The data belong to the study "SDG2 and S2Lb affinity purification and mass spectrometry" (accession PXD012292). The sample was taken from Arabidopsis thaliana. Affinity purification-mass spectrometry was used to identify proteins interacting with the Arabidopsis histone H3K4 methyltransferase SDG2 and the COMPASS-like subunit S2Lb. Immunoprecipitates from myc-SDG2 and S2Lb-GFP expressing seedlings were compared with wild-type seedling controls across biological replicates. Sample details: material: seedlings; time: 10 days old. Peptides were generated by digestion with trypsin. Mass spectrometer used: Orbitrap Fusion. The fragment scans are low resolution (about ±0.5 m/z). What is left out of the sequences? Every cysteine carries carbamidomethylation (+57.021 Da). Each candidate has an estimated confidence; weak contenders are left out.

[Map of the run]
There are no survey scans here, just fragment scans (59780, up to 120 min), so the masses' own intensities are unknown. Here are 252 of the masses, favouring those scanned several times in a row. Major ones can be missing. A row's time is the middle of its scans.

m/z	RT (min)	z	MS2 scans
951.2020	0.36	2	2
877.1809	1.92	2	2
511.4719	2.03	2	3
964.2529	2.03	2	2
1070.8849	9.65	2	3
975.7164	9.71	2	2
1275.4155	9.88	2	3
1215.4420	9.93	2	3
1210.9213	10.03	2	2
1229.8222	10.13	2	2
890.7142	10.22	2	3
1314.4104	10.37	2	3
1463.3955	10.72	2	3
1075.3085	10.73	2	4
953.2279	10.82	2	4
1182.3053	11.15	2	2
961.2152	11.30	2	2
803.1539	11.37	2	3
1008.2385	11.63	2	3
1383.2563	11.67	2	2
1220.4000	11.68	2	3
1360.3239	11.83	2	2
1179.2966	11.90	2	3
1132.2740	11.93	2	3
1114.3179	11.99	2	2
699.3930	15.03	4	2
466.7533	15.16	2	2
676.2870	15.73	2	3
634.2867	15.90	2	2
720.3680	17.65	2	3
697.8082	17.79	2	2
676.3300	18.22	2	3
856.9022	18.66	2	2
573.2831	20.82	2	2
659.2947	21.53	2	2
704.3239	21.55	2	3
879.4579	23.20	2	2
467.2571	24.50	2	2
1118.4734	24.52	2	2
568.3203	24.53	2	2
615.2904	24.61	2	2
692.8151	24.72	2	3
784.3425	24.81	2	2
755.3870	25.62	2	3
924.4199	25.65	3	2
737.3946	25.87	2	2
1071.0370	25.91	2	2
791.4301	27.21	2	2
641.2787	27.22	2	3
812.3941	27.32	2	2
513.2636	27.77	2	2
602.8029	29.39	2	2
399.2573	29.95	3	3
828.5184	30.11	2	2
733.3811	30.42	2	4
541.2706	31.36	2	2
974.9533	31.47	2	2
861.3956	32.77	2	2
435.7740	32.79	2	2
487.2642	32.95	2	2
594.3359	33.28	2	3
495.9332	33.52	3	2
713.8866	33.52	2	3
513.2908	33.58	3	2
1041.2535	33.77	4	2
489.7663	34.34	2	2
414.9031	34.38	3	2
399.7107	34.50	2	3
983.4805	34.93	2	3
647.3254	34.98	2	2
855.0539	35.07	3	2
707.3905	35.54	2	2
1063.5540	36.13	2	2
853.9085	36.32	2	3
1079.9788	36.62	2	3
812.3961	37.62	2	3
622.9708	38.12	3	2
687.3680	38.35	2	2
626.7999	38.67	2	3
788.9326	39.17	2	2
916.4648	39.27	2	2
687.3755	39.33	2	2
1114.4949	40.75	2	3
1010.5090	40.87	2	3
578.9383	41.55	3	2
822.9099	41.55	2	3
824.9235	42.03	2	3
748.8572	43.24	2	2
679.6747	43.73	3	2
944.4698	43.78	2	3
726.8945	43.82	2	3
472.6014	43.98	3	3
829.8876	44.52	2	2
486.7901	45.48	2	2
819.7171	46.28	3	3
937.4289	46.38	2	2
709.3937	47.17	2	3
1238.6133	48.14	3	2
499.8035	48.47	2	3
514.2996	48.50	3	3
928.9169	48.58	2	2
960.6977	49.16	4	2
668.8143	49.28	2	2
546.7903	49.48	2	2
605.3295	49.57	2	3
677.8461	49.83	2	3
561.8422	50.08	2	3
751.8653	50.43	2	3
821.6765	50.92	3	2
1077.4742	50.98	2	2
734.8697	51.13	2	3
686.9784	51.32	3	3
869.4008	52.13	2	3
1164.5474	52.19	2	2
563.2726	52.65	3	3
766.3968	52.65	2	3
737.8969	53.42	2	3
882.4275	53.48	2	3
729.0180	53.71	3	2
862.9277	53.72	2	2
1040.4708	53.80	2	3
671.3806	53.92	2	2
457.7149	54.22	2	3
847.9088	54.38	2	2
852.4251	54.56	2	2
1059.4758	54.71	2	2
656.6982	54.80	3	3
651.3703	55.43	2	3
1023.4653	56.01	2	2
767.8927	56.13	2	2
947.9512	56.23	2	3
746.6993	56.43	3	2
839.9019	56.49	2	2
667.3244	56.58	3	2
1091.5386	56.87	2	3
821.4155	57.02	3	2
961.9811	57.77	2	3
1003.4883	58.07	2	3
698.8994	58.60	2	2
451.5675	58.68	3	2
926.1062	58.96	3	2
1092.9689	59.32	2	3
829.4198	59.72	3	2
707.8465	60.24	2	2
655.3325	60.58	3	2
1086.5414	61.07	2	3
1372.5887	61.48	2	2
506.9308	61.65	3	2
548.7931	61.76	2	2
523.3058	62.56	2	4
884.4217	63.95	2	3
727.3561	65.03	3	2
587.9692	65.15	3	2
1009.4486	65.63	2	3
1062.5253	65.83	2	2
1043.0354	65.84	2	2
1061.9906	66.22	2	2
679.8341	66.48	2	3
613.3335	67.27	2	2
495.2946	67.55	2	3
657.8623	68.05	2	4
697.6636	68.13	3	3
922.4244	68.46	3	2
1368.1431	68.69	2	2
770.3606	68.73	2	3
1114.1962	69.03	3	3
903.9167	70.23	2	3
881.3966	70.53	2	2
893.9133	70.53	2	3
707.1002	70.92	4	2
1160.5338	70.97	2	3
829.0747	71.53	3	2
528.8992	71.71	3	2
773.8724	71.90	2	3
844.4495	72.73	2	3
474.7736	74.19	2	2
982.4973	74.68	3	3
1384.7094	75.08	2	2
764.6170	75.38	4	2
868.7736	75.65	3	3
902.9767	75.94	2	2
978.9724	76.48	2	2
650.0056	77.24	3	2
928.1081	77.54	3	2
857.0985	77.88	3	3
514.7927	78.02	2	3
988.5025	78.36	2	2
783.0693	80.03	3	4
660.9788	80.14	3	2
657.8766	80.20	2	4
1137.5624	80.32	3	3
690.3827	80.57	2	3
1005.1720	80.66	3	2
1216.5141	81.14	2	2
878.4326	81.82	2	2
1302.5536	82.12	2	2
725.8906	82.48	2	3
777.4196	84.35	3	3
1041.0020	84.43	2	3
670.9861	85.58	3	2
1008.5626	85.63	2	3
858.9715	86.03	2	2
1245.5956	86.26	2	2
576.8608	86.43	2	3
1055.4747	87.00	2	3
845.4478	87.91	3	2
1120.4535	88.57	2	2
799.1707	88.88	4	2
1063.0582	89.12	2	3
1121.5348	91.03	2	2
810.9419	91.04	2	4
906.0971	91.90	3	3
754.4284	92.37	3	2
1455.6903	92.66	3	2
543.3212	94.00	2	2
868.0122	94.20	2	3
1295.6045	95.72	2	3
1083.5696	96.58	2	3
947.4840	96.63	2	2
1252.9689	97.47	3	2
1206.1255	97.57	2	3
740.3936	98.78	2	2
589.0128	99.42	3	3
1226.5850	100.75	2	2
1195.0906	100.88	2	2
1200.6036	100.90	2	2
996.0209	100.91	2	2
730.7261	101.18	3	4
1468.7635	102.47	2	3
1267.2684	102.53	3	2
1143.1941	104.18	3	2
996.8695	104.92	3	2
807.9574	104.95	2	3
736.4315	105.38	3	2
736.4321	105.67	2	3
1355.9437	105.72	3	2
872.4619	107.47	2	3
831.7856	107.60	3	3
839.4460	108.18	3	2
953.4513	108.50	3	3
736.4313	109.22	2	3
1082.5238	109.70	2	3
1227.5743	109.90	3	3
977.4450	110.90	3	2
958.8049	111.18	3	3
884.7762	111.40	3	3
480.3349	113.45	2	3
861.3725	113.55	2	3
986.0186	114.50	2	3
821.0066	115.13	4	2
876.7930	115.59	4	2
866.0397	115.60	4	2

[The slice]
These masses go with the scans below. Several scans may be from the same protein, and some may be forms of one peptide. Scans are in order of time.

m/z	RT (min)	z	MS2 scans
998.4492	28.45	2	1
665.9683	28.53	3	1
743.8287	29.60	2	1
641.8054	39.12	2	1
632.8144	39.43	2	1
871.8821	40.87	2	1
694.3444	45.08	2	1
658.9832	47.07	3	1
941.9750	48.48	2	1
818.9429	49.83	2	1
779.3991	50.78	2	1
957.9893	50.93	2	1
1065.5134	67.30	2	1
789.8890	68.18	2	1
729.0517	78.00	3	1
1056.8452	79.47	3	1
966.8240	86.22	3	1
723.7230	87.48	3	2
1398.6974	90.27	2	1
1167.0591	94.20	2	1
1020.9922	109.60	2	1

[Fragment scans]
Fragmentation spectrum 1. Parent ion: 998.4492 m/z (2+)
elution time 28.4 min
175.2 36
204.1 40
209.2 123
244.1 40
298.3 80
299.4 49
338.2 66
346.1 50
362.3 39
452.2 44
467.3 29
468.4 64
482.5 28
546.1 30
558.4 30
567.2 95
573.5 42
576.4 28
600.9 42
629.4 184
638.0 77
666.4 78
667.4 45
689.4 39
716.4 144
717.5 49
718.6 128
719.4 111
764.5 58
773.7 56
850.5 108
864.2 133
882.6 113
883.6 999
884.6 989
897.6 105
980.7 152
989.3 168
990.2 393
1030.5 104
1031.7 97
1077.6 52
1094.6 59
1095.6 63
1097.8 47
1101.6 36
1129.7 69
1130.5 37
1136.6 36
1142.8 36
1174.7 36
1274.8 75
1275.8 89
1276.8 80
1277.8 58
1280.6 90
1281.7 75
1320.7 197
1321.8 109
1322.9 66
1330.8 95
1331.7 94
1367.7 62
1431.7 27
Peak assignments: y1 175.2; b2 209.2; b3 338.2; b4 452.2; b5 567.2; y6 629.4; b6 666.4; y7 716.4; y7 13C 717.5; b8-NH3 850.5; precursor-H2O^2 989.3; y9 1030.5; b10-NH3 1077.6; b10 1094.6; y10 1129.7; b11 1280.6; b11 13C 1281.7; y12 1330.8; y12 13C 1331.7; b12 1367.7
Ranking:
* AHENDVNSVQWSPGEGNR (secure)

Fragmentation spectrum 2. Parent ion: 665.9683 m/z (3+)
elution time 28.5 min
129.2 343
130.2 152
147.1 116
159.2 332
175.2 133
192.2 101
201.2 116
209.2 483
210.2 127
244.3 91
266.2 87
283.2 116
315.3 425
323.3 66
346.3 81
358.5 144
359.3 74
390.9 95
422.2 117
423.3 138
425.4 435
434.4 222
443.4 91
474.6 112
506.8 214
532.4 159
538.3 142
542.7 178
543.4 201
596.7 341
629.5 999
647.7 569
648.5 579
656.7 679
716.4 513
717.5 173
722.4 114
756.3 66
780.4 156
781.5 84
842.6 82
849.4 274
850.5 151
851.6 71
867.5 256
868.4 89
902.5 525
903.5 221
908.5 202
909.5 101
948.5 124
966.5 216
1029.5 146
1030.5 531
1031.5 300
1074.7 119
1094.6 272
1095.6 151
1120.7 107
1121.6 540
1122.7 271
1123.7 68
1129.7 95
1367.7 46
The same neutral mass as scan 1, at another charge and at about the same time. Shared peaks include that scan's b2, b10, b12, y1, y6, y7, y9 and y10.
Peak assignments: Imm-W 159.2; y1 175.2; b2 209.2; y6^2 315.3; y3 346.3; b7^2 390.9; b8^2 or b4-H2O 434.4; y9-H2O^2 506.8; y5 532.4; y6 629.5; y7 716.4; y7 13C 717.5; b7 780.4; b7 13C 781.5; b8-H2O 849.4; b8-H2O 13C 850.5; b8 867.5; b8 13C 868.4; y8 902.5; y8 13C 903.5; b9-H2O 948.5; b9 966.5; y9 1030.5; y9 13C 1031.5; b10 1094.6; b10 13C 1095.6; y10 1129.7; b12 1367.7
Ranking:
* AHENDVNSVQWSPGEGNR (secure)

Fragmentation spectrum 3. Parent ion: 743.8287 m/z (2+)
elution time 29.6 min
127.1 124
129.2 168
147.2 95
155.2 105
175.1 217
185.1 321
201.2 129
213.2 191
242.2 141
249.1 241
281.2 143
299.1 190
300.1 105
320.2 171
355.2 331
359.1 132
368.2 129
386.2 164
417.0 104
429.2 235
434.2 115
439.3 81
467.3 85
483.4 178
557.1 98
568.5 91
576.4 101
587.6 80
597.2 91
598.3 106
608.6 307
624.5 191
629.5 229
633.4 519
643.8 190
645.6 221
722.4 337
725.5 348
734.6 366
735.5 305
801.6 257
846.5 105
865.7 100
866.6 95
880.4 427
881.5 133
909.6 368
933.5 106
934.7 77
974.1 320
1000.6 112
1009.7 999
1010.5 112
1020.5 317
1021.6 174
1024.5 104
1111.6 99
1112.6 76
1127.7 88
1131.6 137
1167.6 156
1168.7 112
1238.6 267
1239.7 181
Peak assignments: y1 175.1; b2 249.1; b3 320.2; y4-NH3 429.2; a4 439.3; b4 467.3; precursor-H2O^2 734.6; y8 846.5; y9 933.5; y9 13C 934.7; y10 1020.5; y10 13C 1021.6; y11 1167.6; y11 13C 1168.7; y12 1238.6; y12 13C 1239.7
Ranking:
* TM(+15.99)AFSSAEEAAAER (secure)

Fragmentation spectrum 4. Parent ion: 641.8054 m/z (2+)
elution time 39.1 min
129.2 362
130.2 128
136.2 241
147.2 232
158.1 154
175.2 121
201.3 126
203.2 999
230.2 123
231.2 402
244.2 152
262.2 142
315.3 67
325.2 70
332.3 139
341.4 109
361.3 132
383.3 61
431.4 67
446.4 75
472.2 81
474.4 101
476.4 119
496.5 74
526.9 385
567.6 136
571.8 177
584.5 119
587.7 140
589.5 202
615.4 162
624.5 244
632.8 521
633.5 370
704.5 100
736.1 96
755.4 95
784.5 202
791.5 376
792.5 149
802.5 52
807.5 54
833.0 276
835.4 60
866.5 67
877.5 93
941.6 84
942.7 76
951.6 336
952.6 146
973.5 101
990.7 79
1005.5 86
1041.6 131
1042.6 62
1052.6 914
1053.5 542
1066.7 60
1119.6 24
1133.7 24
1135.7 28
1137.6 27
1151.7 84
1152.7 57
Peak assignments: y1-H2O 129.2; y1 147.2; a2 203.2; b2 231.2; b3-NH3 315.3; b3 332.3; y3 361.3; y4 474.4; y8^2 476.4; y9^2 526.9; y10-H2O^2 567.6; y5 589.5; precursor-H2O^2 632.8; y6 704.5; y7 791.5; y7 13C 792.5; y8 951.6; y8 13C 952.6; b9-H2O 1005.5; y9 1052.6; y9 13C 1053.5; b10-NH3 1119.6; y10-H2O 1133.7; y10 1151.7; y10 13C 1152.7
Ranking:
* MVTCSDDLTLK (secure)

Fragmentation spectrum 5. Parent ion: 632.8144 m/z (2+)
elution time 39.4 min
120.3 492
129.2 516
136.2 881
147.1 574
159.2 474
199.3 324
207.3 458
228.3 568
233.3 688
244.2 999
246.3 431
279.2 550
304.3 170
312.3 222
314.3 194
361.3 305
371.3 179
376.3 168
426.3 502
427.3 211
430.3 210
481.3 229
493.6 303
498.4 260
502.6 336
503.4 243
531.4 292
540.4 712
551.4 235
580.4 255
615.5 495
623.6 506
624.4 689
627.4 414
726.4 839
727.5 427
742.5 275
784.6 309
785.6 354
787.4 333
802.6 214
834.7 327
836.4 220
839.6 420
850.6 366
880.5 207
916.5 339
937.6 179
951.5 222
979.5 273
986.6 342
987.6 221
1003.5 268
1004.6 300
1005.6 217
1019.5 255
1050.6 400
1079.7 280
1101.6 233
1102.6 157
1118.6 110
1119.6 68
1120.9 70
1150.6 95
Peak assignments: Imm-F 120.3; y1-H2O 129.2; y1 147.1; y2-H2O 228.3; y2 246.3; b2 279.2; y5^2 314.3; y3 361.3; b3 426.3; y4-NH3 481.3; y4 498.4; y9^2 551.4; precursor-H2O^2 623.6; y5 627.4; y6 726.4; y6 13C 727.5; y7 839.6; y8 986.6; y8 13C 987.6; b8 1019.5; y9 1101.6; y9 13C 1102.6; b9 1118.6; b9 13C 1119.6
Ranking:
* YDFIVEHDVK (secure)

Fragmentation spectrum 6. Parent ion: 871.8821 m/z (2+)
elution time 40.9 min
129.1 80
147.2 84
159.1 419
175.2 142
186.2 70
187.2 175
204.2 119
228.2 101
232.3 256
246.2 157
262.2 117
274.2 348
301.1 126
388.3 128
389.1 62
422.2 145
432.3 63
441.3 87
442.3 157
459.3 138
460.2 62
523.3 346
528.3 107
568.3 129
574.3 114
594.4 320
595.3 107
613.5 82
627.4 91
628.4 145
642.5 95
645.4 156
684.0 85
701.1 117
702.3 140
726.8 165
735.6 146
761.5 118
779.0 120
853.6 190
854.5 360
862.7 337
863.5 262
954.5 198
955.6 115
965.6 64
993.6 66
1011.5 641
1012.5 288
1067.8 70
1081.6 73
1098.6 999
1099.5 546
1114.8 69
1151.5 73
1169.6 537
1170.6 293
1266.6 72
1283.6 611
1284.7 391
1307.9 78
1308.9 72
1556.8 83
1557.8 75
Peak assignments: y1 175.2; b2 187.2; a3 246.2; y2 262.2; b3 274.2; y3 422.2; a4 432.3; b4-H2O 442.3; y4 523.3; b5 574.3; y5 594.4; y5 13C 595.3; b6-H2O 627.4; b6-NH3 628.4; y12^2 642.5; b6 645.4; y13^2 735.6; y14^2 779.0; precursor-H2O^2 862.7; y8 954.5; y8 13C 955.6; y9-H2O 993.6; y9 1011.5; y9 13C 1012.5; y10-NH3 1081.6; y10 1098.6; y10 13C 1099.5; y11-H2O 1151.5; y11 1169.6; y11 13C 1170.6; y12-NH3 1266.6; y12 1283.6; y12 13C 1284.7; y14 1556.8; y14 13C 1557.8
Ranking:
* SVSWNASGSCLATCSR (secure)

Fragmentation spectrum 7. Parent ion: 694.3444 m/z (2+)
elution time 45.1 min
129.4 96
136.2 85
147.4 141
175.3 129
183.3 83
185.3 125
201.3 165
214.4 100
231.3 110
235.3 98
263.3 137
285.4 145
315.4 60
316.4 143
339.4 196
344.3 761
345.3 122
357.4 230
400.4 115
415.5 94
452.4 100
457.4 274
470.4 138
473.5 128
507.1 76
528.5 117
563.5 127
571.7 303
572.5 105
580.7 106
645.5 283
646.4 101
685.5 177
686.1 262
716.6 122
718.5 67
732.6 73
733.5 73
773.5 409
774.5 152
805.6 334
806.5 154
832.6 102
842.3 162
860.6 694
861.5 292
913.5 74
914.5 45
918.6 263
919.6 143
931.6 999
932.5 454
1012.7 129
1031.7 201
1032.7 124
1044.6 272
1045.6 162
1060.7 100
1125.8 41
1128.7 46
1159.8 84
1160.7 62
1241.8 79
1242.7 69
Peak assignments: y1 175.3; b2 231.3; a3 316.4; b3 344.3; b4 457.4; y4 473.5; b5 528.5; y6 645.5; y6 13C 646.4; precursor-H2O^2 685.5; y7 716.6; y8 773.5; y8 13C 774.5; y9 860.6; y9 13C 861.5; y10-H2O 913.5; y10 931.6; y10 13C 932.5; y11 1044.6; y11 13C 1045.6
Ranking:
* DDIIASGAGDNAIR (secure)

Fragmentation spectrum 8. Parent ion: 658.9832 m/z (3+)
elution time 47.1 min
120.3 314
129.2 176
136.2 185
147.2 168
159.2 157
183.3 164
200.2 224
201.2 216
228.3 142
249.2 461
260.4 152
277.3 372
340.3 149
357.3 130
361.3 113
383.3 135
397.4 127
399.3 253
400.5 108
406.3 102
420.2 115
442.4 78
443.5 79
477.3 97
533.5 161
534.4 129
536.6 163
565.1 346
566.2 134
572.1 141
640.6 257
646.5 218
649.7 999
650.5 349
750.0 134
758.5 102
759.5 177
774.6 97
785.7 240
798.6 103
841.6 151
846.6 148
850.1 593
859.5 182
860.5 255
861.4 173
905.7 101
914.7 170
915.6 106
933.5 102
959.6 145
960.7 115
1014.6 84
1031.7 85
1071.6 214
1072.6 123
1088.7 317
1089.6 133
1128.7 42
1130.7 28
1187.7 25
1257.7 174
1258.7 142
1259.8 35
Peak assignments: Imm-F 120.3; y1-H2O 129.2; Imm-Y 136.2; y1 147.2; Imm-W 159.2; a2 249.2; y2 260.4; b2 277.3; y3 397.4; b3 406.3; y10^3 420.2; b4 477.3; y9^2 536.6; y12^2 750.0; y13^2 785.7; y6 798.6; y14^2 850.1; y15^2 914.7; y8 1014.6; y9 1071.6; y9 13C 1072.6; y10 1257.7; y10 13C 1258.7
Ranking:
* FEEALQWGSETYHHLK (secure)

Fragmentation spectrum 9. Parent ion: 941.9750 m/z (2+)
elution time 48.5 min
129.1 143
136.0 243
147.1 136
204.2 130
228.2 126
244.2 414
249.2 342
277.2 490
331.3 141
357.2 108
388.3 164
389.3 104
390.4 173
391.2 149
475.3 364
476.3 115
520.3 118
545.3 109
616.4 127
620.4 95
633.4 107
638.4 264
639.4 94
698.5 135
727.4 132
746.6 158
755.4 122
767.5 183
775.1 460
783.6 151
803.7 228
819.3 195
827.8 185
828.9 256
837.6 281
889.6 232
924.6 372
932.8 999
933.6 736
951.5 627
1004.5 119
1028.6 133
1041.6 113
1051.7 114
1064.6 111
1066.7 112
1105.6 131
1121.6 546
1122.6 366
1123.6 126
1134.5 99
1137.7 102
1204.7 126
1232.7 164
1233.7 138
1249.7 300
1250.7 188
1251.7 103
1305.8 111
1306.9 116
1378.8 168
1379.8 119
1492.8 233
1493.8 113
Peak assignments: y1 147.1; a2 249.2; b2 277.2; y3 331.3; y4 388.3; b3 390.4; y5 475.3; b5-NH3 616.4; y6-H2O 620.4; b5 633.4; y6 638.4; y6 13C 639.4; y15^2 803.7; y8 837.6; precursor-H2O^2 932.8; y9 951.5; b9-NH3 1028.6; y10 1064.6; y11 1121.6; y11 13C 1122.6; y12-NH3 1232.7; y12-NH3 13C 1233.7; y12 1249.7; y12 13C 1250.7; y13 1378.8; y13 13C 1379.8; y14 1492.8; y14 13C 1493.8
Ranking:
* IYLNEQGINAQYSGPSK isolated at M+1 (secure)

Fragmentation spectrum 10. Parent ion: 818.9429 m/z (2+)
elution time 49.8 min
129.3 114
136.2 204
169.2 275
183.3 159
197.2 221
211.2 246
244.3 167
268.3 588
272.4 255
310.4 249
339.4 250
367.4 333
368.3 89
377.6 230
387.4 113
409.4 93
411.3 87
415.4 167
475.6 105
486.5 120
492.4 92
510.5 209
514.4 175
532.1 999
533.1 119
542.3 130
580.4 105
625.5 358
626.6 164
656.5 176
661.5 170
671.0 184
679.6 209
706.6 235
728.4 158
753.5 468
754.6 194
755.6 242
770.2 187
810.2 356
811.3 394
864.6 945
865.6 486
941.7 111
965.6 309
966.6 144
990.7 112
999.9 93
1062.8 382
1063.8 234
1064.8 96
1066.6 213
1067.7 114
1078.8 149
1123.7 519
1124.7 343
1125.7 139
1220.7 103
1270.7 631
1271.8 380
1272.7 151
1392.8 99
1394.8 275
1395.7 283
Peak assignments: a2 169.2; b2 197.2; b3 268.3; y2 272.4; a4 339.4; b4 367.4; b4 13C 368.3; y4-H2O 510.5; b5 514.4; y5 625.5; y5 13C 626.6; b8-H2O 755.6; precursor-H2O^2 810.2; y8 864.6; y8 13C 865.6; b10 941.7; y9 965.6; y9 13C 966.6; y10 1066.6; y10 13C 1067.7; y11 1123.7; y11 13C 1124.7; b13-NH3 1220.7; y12 1270.7; y12 13C 1271.8
Ranking:
* VPAVFGTTPAAPQQPR (secure)

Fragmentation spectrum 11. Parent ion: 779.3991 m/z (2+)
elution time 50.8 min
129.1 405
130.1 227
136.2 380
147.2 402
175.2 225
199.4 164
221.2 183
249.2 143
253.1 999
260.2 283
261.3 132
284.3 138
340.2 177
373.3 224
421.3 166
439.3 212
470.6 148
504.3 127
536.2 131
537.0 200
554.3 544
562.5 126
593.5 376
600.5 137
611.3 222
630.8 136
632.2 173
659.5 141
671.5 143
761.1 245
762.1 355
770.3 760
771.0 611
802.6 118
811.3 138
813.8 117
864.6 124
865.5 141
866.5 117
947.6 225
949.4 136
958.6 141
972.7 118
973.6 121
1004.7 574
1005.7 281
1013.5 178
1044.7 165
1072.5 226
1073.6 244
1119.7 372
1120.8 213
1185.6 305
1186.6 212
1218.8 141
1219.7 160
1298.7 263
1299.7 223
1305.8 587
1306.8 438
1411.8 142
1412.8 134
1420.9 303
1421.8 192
Peak assignments: y1-H2O 129.1; Imm-Y 136.2; y1 147.2; b2 253.1; y2 260.2; b3 340.2; y3 373.3; b4-H2O 421.3; b4 439.3; b5-H2O 536.2; b10^2 537.0; b5 554.3; b11^2 593.5; y5 600.5; b6 611.3; precursor-H2O^2 770.3; y8 947.6; b9 958.6; y9 1004.7; y9 13C 1005.7; b10 1072.5; y10 1119.7; y10 13C 1120.8; b11 1185.6; b11 13C 1186.6; y11 1218.8; b12 1298.7; b12 13C 1299.7; y12 1305.8; y12 13C 1306.8; b13 1411.8; b13 13C 1412.8; y13 1420.9; y13 13C 1421.8
Ranking:
* HDSVDGPSYNLLLK (secure)

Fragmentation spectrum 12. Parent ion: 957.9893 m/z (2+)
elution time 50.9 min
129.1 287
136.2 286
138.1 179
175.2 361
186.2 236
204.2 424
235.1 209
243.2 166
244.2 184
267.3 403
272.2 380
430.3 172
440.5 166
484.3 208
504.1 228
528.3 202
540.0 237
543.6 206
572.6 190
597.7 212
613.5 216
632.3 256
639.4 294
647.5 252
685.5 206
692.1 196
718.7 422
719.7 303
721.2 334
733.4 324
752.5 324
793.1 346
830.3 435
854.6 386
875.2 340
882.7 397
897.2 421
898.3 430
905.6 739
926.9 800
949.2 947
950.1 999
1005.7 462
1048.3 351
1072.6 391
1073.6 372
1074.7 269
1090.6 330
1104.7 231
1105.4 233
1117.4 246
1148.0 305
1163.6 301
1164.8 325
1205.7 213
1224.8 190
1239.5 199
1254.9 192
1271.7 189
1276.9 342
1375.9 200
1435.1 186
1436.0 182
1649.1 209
Peak assignments: y1 175.2; b2 267.3; b5 639.4; y6 647.5; b6 752.5; precursor-H2O^2 949.2; y10 1005.7; y12 1163.6; y13 1276.9; y14 1375.9; y16 1649.1
Ranking:
* HELCVLSASGTISNASLR (probable)

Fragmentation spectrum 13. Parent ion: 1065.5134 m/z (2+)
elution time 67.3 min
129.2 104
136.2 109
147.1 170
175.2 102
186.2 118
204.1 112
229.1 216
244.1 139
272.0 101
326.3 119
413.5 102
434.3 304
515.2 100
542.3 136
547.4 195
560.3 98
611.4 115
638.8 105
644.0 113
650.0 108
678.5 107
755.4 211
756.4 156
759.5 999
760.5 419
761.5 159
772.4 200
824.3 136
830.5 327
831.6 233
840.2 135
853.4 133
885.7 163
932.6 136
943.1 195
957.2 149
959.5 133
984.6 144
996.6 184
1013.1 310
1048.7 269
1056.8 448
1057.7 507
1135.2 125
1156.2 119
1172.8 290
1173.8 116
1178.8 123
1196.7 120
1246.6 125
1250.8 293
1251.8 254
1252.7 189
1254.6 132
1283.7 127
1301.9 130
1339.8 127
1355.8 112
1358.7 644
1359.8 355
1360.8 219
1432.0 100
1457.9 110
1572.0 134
Peak assignments: y1-H2O 129.2; y1 147.1; b3 229.1; y4 434.3; b6-NH3 542.3; y5 547.4; b8-NH3 755.4; y7 759.5; y7 13C 760.5; b8 772.4; y8 830.5; precursor-H2O^2 1056.8; y11 1057.7; y14 1358.7; y14 13C 1359.8; y15 1457.9
Ranking:
* NGGLGCNVGEDGGLAPDISSLK (secure)

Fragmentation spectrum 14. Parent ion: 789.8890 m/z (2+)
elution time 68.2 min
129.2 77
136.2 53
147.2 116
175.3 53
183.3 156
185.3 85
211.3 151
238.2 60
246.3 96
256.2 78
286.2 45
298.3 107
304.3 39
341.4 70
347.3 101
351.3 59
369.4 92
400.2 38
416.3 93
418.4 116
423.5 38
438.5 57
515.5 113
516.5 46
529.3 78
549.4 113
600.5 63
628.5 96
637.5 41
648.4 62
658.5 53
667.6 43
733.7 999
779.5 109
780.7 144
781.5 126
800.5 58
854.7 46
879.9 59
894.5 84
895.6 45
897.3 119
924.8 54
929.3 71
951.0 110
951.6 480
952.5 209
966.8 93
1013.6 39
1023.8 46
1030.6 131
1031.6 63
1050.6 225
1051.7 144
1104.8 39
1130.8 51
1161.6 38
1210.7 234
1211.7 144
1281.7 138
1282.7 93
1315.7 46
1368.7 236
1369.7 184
Peak assignments: y1-H2O 129.2; y1 147.2; a2 183.3; b2 211.3; y2 246.3; b3 298.3; a4 341.4; y3 347.3; b4-H2O 351.3; b4 369.4; y4 418.4; b5 529.3; y5 549.4; a6 600.5; b6 628.5; y6 648.4; y14^2 733.7; y7 779.5; b8 800.5; y8 894.5; y8 13C 895.6; y9 951.6; y9 13C 952.5; b10 1030.6; b10 13C 1031.6; y10 1050.6; y10 13C 1051.7; b11 1161.6; y11 1210.7; y11 13C 1211.7; y12 1281.7; y12 13C 1282.7; b13-H2O 1315.7; y13 1368.7; y13 13C 1369.7
Ranking:
* LPSACVGDMVMATVK (secure)

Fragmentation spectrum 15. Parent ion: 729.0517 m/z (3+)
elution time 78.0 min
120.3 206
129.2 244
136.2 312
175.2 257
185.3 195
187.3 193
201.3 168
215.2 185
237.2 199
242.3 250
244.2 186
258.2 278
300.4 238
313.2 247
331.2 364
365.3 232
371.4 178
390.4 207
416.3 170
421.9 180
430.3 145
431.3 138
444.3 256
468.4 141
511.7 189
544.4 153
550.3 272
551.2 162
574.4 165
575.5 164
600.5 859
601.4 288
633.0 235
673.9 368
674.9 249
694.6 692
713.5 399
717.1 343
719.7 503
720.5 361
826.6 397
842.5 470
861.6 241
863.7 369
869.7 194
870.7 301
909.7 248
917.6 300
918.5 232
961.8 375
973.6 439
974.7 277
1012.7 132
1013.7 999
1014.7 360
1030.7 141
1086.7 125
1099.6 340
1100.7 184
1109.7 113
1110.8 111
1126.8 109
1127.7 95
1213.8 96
Peak assignments: y1 175.2; b7^2 365.3; y4 390.4; b8^2 421.9; b10^2 550.3; y6 600.5; y6 13C 601.4; y7 713.5; y8 826.6; b8 842.5; y9 973.6; y9 13C 974.7; y10 1086.7; b10 1099.6; b10 13C 1100.7
Ranking:
* HASNTFAIQEIM(+15.99)ILPIGASR (secure)

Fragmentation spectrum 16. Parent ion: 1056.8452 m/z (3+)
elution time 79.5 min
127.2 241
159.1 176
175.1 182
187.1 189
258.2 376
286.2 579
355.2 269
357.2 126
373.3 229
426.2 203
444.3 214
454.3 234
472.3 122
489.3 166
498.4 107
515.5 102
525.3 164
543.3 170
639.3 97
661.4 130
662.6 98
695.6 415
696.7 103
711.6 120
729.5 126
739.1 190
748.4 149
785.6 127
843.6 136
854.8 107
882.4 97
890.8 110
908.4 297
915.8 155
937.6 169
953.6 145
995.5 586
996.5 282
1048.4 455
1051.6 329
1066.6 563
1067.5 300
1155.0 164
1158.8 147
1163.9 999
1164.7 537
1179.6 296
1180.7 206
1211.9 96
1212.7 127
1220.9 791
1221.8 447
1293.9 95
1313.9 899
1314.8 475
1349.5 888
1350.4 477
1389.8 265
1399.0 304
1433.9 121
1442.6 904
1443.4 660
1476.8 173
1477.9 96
Peak assignments: Imm-W 159.1; y1 175.1; a2 258.2; b2 286.2; b3-H2O 355.2; b3 373.3; a4 444.3; b4-H2O 454.3; b4 472.3; y4 489.3; y9^2 498.4; a5 515.5; b5-H2O 525.3; b5 543.3; y6 661.4; y13^2 695.6; b13^2 or b6-H2O 711.6; b6 729.5; y14^2 739.1; y7 748.4; b7 843.6; b17^2 890.8; y8 908.4; y9 995.5; y9 13C 996.5; y10 1066.6; y10 13C 1067.5; y23^2 1163.9; y11 1179.6; y11 13C 1180.7; y24^2 1220.9; y25^2 1313.9; y26^2 1349.5; y13 1389.8; y27^2 1399.0; y28^2 1442.6; y14 1476.8; y14 13C 1477.9
Ranking:
* VWSVAWNPVSSHADGVSPILASCSGDNTVR (secure)

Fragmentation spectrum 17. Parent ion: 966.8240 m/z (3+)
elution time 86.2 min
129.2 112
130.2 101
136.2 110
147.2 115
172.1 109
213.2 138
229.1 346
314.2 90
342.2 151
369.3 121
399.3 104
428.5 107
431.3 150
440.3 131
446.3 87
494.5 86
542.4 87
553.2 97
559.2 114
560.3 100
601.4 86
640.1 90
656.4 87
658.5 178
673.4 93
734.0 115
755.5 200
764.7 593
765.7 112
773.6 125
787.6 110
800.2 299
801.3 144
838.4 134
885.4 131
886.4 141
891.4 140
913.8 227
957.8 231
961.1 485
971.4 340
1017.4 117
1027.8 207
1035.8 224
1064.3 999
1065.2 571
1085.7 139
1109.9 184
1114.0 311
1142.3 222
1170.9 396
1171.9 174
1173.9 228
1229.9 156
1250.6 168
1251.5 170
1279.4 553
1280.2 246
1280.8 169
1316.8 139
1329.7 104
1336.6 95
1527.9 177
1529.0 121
Relative to scan 13, this peptide measures about 768.44 Da heavier. Shared peaks include that scan's b3 and y1. Shifted by that mass: that scan's y7 to 1527.9 (y14 here).
Peak assignments: y1-H2O 129.2; y1 147.2; b2 172.1; b3 229.1; b4 342.2; b5 399.3; b6 559.2; y5 601.4; y6 658.5; b7 673.4; y14^2 764.7; y7 787.6; y15^2 800.2; y18^2 913.8; precursor-H2O^3 961.1; y19^2 971.4; y20^2 1035.8; y21^2 1064.3; y22^2 1114.0; y23^2 1170.9; y24^2 1250.6; y25^2 1279.4; y14 1527.9; y14 13C 1529.0
Ranking:
* NGGLGCNVGEDGGLAPDISSLKEGLELVK (secure)

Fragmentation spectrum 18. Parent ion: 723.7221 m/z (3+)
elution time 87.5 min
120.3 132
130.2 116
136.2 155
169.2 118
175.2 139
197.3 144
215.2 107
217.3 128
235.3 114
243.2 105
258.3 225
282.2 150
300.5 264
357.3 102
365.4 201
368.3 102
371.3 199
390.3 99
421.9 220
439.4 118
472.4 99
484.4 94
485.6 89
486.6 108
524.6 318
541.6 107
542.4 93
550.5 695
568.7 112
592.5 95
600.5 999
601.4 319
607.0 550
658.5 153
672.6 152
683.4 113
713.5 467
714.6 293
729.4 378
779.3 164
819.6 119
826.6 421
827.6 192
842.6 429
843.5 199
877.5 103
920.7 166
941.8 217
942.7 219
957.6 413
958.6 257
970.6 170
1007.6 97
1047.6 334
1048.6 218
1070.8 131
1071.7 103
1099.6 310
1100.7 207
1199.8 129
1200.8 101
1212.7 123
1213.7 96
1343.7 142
Against scan 15, this peptide measures about 15.99 Da lighter. The peaks in common include scan 15's b8^2, b10, b10^2, y1, y4, y6, y7 and y8. Moved by the same mass: that scan's y9 to 957.6, y10 to 1070.8.
Peak assignments: Imm-F 120.3; y1 175.2; y7^2 357.3; b7^2 365.4; y4 390.3; b8^2 421.9; b10^2 550.5; y6 600.5; y6 13C 601.4; b11^2 607.0; b6 658.5; b12^2 672.6; y7 713.5; b7 729.4; y8 826.6; y8 13C 827.6; b8 842.6; b8 13C 843.5; y9 957.6; y9 13C 958.6; b9 970.6; y19-H2O^2 1007.6; y10 1070.8; y10 13C 1071.7; b10 1099.6; b10 13C 1100.7; y11 1199.8; y11 13C 1200.8; b11 1212.7; b11 13C 1213.7; b12 1343.7
Ranking:
* HASNTFAIQEIMILPIGASR (secure)

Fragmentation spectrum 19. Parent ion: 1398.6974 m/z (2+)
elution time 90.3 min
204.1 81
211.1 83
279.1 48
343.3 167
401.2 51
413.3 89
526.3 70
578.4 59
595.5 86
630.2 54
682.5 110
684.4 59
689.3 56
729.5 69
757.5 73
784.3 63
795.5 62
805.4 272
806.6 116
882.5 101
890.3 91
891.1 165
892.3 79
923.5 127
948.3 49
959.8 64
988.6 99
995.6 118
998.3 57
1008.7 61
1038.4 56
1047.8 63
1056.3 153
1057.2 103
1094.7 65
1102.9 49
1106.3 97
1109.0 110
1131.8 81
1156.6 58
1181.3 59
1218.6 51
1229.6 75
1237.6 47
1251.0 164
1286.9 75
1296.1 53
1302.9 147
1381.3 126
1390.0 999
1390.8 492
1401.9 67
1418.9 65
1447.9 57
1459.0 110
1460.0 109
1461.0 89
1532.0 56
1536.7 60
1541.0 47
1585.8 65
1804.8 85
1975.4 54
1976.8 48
Peak assignments: b3-H2O 279.1; y5 or b7 595.5; y6 682.5; y7 795.5; b9-NH3 805.4; b9-NH3 13C 806.6; y8 882.5; y9 995.6; y10 1109.0; y11 1237.6; y23^2 1251.0; precursor-H2O^2 1390.0; a15 1532.0; y14 1585.8; y17 1975.4
Ranking:
* QPAPSGGNLPYEGQYEILSLSGSYIR (probable)

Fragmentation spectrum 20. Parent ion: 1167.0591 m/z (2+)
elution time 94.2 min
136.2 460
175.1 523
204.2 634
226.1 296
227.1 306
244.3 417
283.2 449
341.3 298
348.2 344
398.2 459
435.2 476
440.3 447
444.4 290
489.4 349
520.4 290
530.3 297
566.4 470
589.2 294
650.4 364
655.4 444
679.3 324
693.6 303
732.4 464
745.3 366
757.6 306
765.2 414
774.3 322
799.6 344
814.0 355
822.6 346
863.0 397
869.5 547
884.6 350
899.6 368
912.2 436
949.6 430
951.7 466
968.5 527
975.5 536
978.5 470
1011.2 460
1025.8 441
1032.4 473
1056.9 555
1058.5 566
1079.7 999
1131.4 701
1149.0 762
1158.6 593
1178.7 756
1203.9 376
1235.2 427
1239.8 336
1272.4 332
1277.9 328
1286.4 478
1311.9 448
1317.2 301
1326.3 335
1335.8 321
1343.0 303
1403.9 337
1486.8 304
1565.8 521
Peak assignments: a2 283.2; y3 348.2; b3 398.2; y4 435.2; y5 566.4; b6 655.4; y6 679.3; y10 1079.7; y11 1178.7; y12 1277.9; b12 1311.9; y14 1565.8
Ranking:
* YFSSLGICQVVGDDLLMSNSK (secure)

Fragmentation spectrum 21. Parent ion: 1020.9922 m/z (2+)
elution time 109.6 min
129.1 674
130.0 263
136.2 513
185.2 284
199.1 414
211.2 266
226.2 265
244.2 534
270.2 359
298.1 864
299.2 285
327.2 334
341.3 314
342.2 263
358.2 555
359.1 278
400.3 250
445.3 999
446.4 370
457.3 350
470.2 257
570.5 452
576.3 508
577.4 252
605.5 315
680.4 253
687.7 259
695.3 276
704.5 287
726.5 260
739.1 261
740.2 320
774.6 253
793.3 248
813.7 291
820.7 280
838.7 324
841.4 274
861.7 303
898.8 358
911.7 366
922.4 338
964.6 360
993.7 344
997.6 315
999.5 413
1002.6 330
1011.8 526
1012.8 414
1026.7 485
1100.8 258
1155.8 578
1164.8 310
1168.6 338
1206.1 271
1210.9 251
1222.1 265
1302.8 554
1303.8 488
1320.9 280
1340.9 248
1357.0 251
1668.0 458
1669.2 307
Peak assignments: y1-H2O 129.1; Imm-Y 136.2; b2 199.1; y2-H2O 226.2; y2 244.2; a3 270.2; b3 298.1; y3 358.2; b4 445.3; b4 13C 446.4; y4 457.3; y5 570.5; b5 576.3; b5 13C 577.4; y7 726.5; y9 911.7; b8-H2O 997.6; precursor-H2O^2 1011.8; y10 1026.7; y11 1155.8; y12 1302.8; y12 13C 1303.8
Ranking:
* (+26.02)-DGVFMYFEDNAGVIVNPK (probable)

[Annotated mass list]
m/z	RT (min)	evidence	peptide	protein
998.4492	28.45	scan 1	AHENDVNSVQWSPGEGNR	CIA1
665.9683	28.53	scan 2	AHENDVNSVQWSPGEGNR	CIA1
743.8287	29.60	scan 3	TM(+15.99)AFSSAEEAAAER	GRP23
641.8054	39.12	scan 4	MVTCSDDLTLK	CIA1
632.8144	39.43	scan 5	YDFIVEHDVK	Trafficking protein particle complex subunit 13 (A0A654F2Y3)
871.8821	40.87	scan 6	SVSWNASGSCLATCSR	CIA1
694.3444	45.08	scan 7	DDIIASGAGDNAIR	CIA1
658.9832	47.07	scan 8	FEEALQWGSETYHHLK	ENO3
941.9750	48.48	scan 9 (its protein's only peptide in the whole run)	IYLNEQGINAQYSGPSK isolated at M+1	STR8 (rests on one peptide)
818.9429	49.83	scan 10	VPAVFGTTPAAPQQPR	GRP23
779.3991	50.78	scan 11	HDSVDGPSYNLLLK	CIA1
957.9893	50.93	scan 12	HELCVLSASGTISNASLR	AHL14
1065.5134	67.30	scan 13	NGGLGCNVGEDGGLAPDISSLK	ENO3
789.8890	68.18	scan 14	LPSACVGDMVMATVK	RPL23A
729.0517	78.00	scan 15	HASNTFAIQEIM(+15.99)ILPIGASR	ENO3
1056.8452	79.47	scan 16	VWSVAWNPVSSHADGVSPILASCSGDNTVR	CIA1
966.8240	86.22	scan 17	NGGLGCNVGEDGGLAPDISSLKEGLELVK	ENO3
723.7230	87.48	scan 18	HASNTFAIQEIMILPIGASR	ENO3
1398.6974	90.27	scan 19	QPAPSGGNLPYEGQYEILSLSGSYIR	AHL14
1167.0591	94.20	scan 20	YFSSLGICQVVGDDLLMSNSK	ENO3
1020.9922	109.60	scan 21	(+26.02)-DGVFMYFEDNAGVIVNPK	RPL23A

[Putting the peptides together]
- Scans 1, 2, 4, 6, 7, 11 and 16: 6 peptides of Protein CIA1 (CIA1, O80990). These scans cover residues 23-52, 123-138, 228-238, 278-291, 298-311 and 315-332 of its 352 residues.
- Scans 3 and 10: 2 peptides of Pentatricopeptide repeat-containing protein At1g10270 (GRP23, Q9SY69). These scans cover residues 87-100 and 619-634 of its 913 residues.
- Scans 8, 13, 15, 17, 18 and 20: 5 peptides of Cytosolic enolase 3 (ENO3, Q9ZW34). These scans cover residues 200-235, 242-270 and 349-369 of its 475 residues.
- Scans 12 and 19: 2 peptides of AT-hook motif nuclear-localized protein 14 (AHL14, A1L4X7). These scans cover residues 197-240 of its 411 residues.
- Scans 14 and 21: 2 peptides of Large ribosomal subunit protein uL14x/uL14z/uL14y (RPL23A, P49690). These scans cover residues 52-66 and 92-109 of its 140 residues.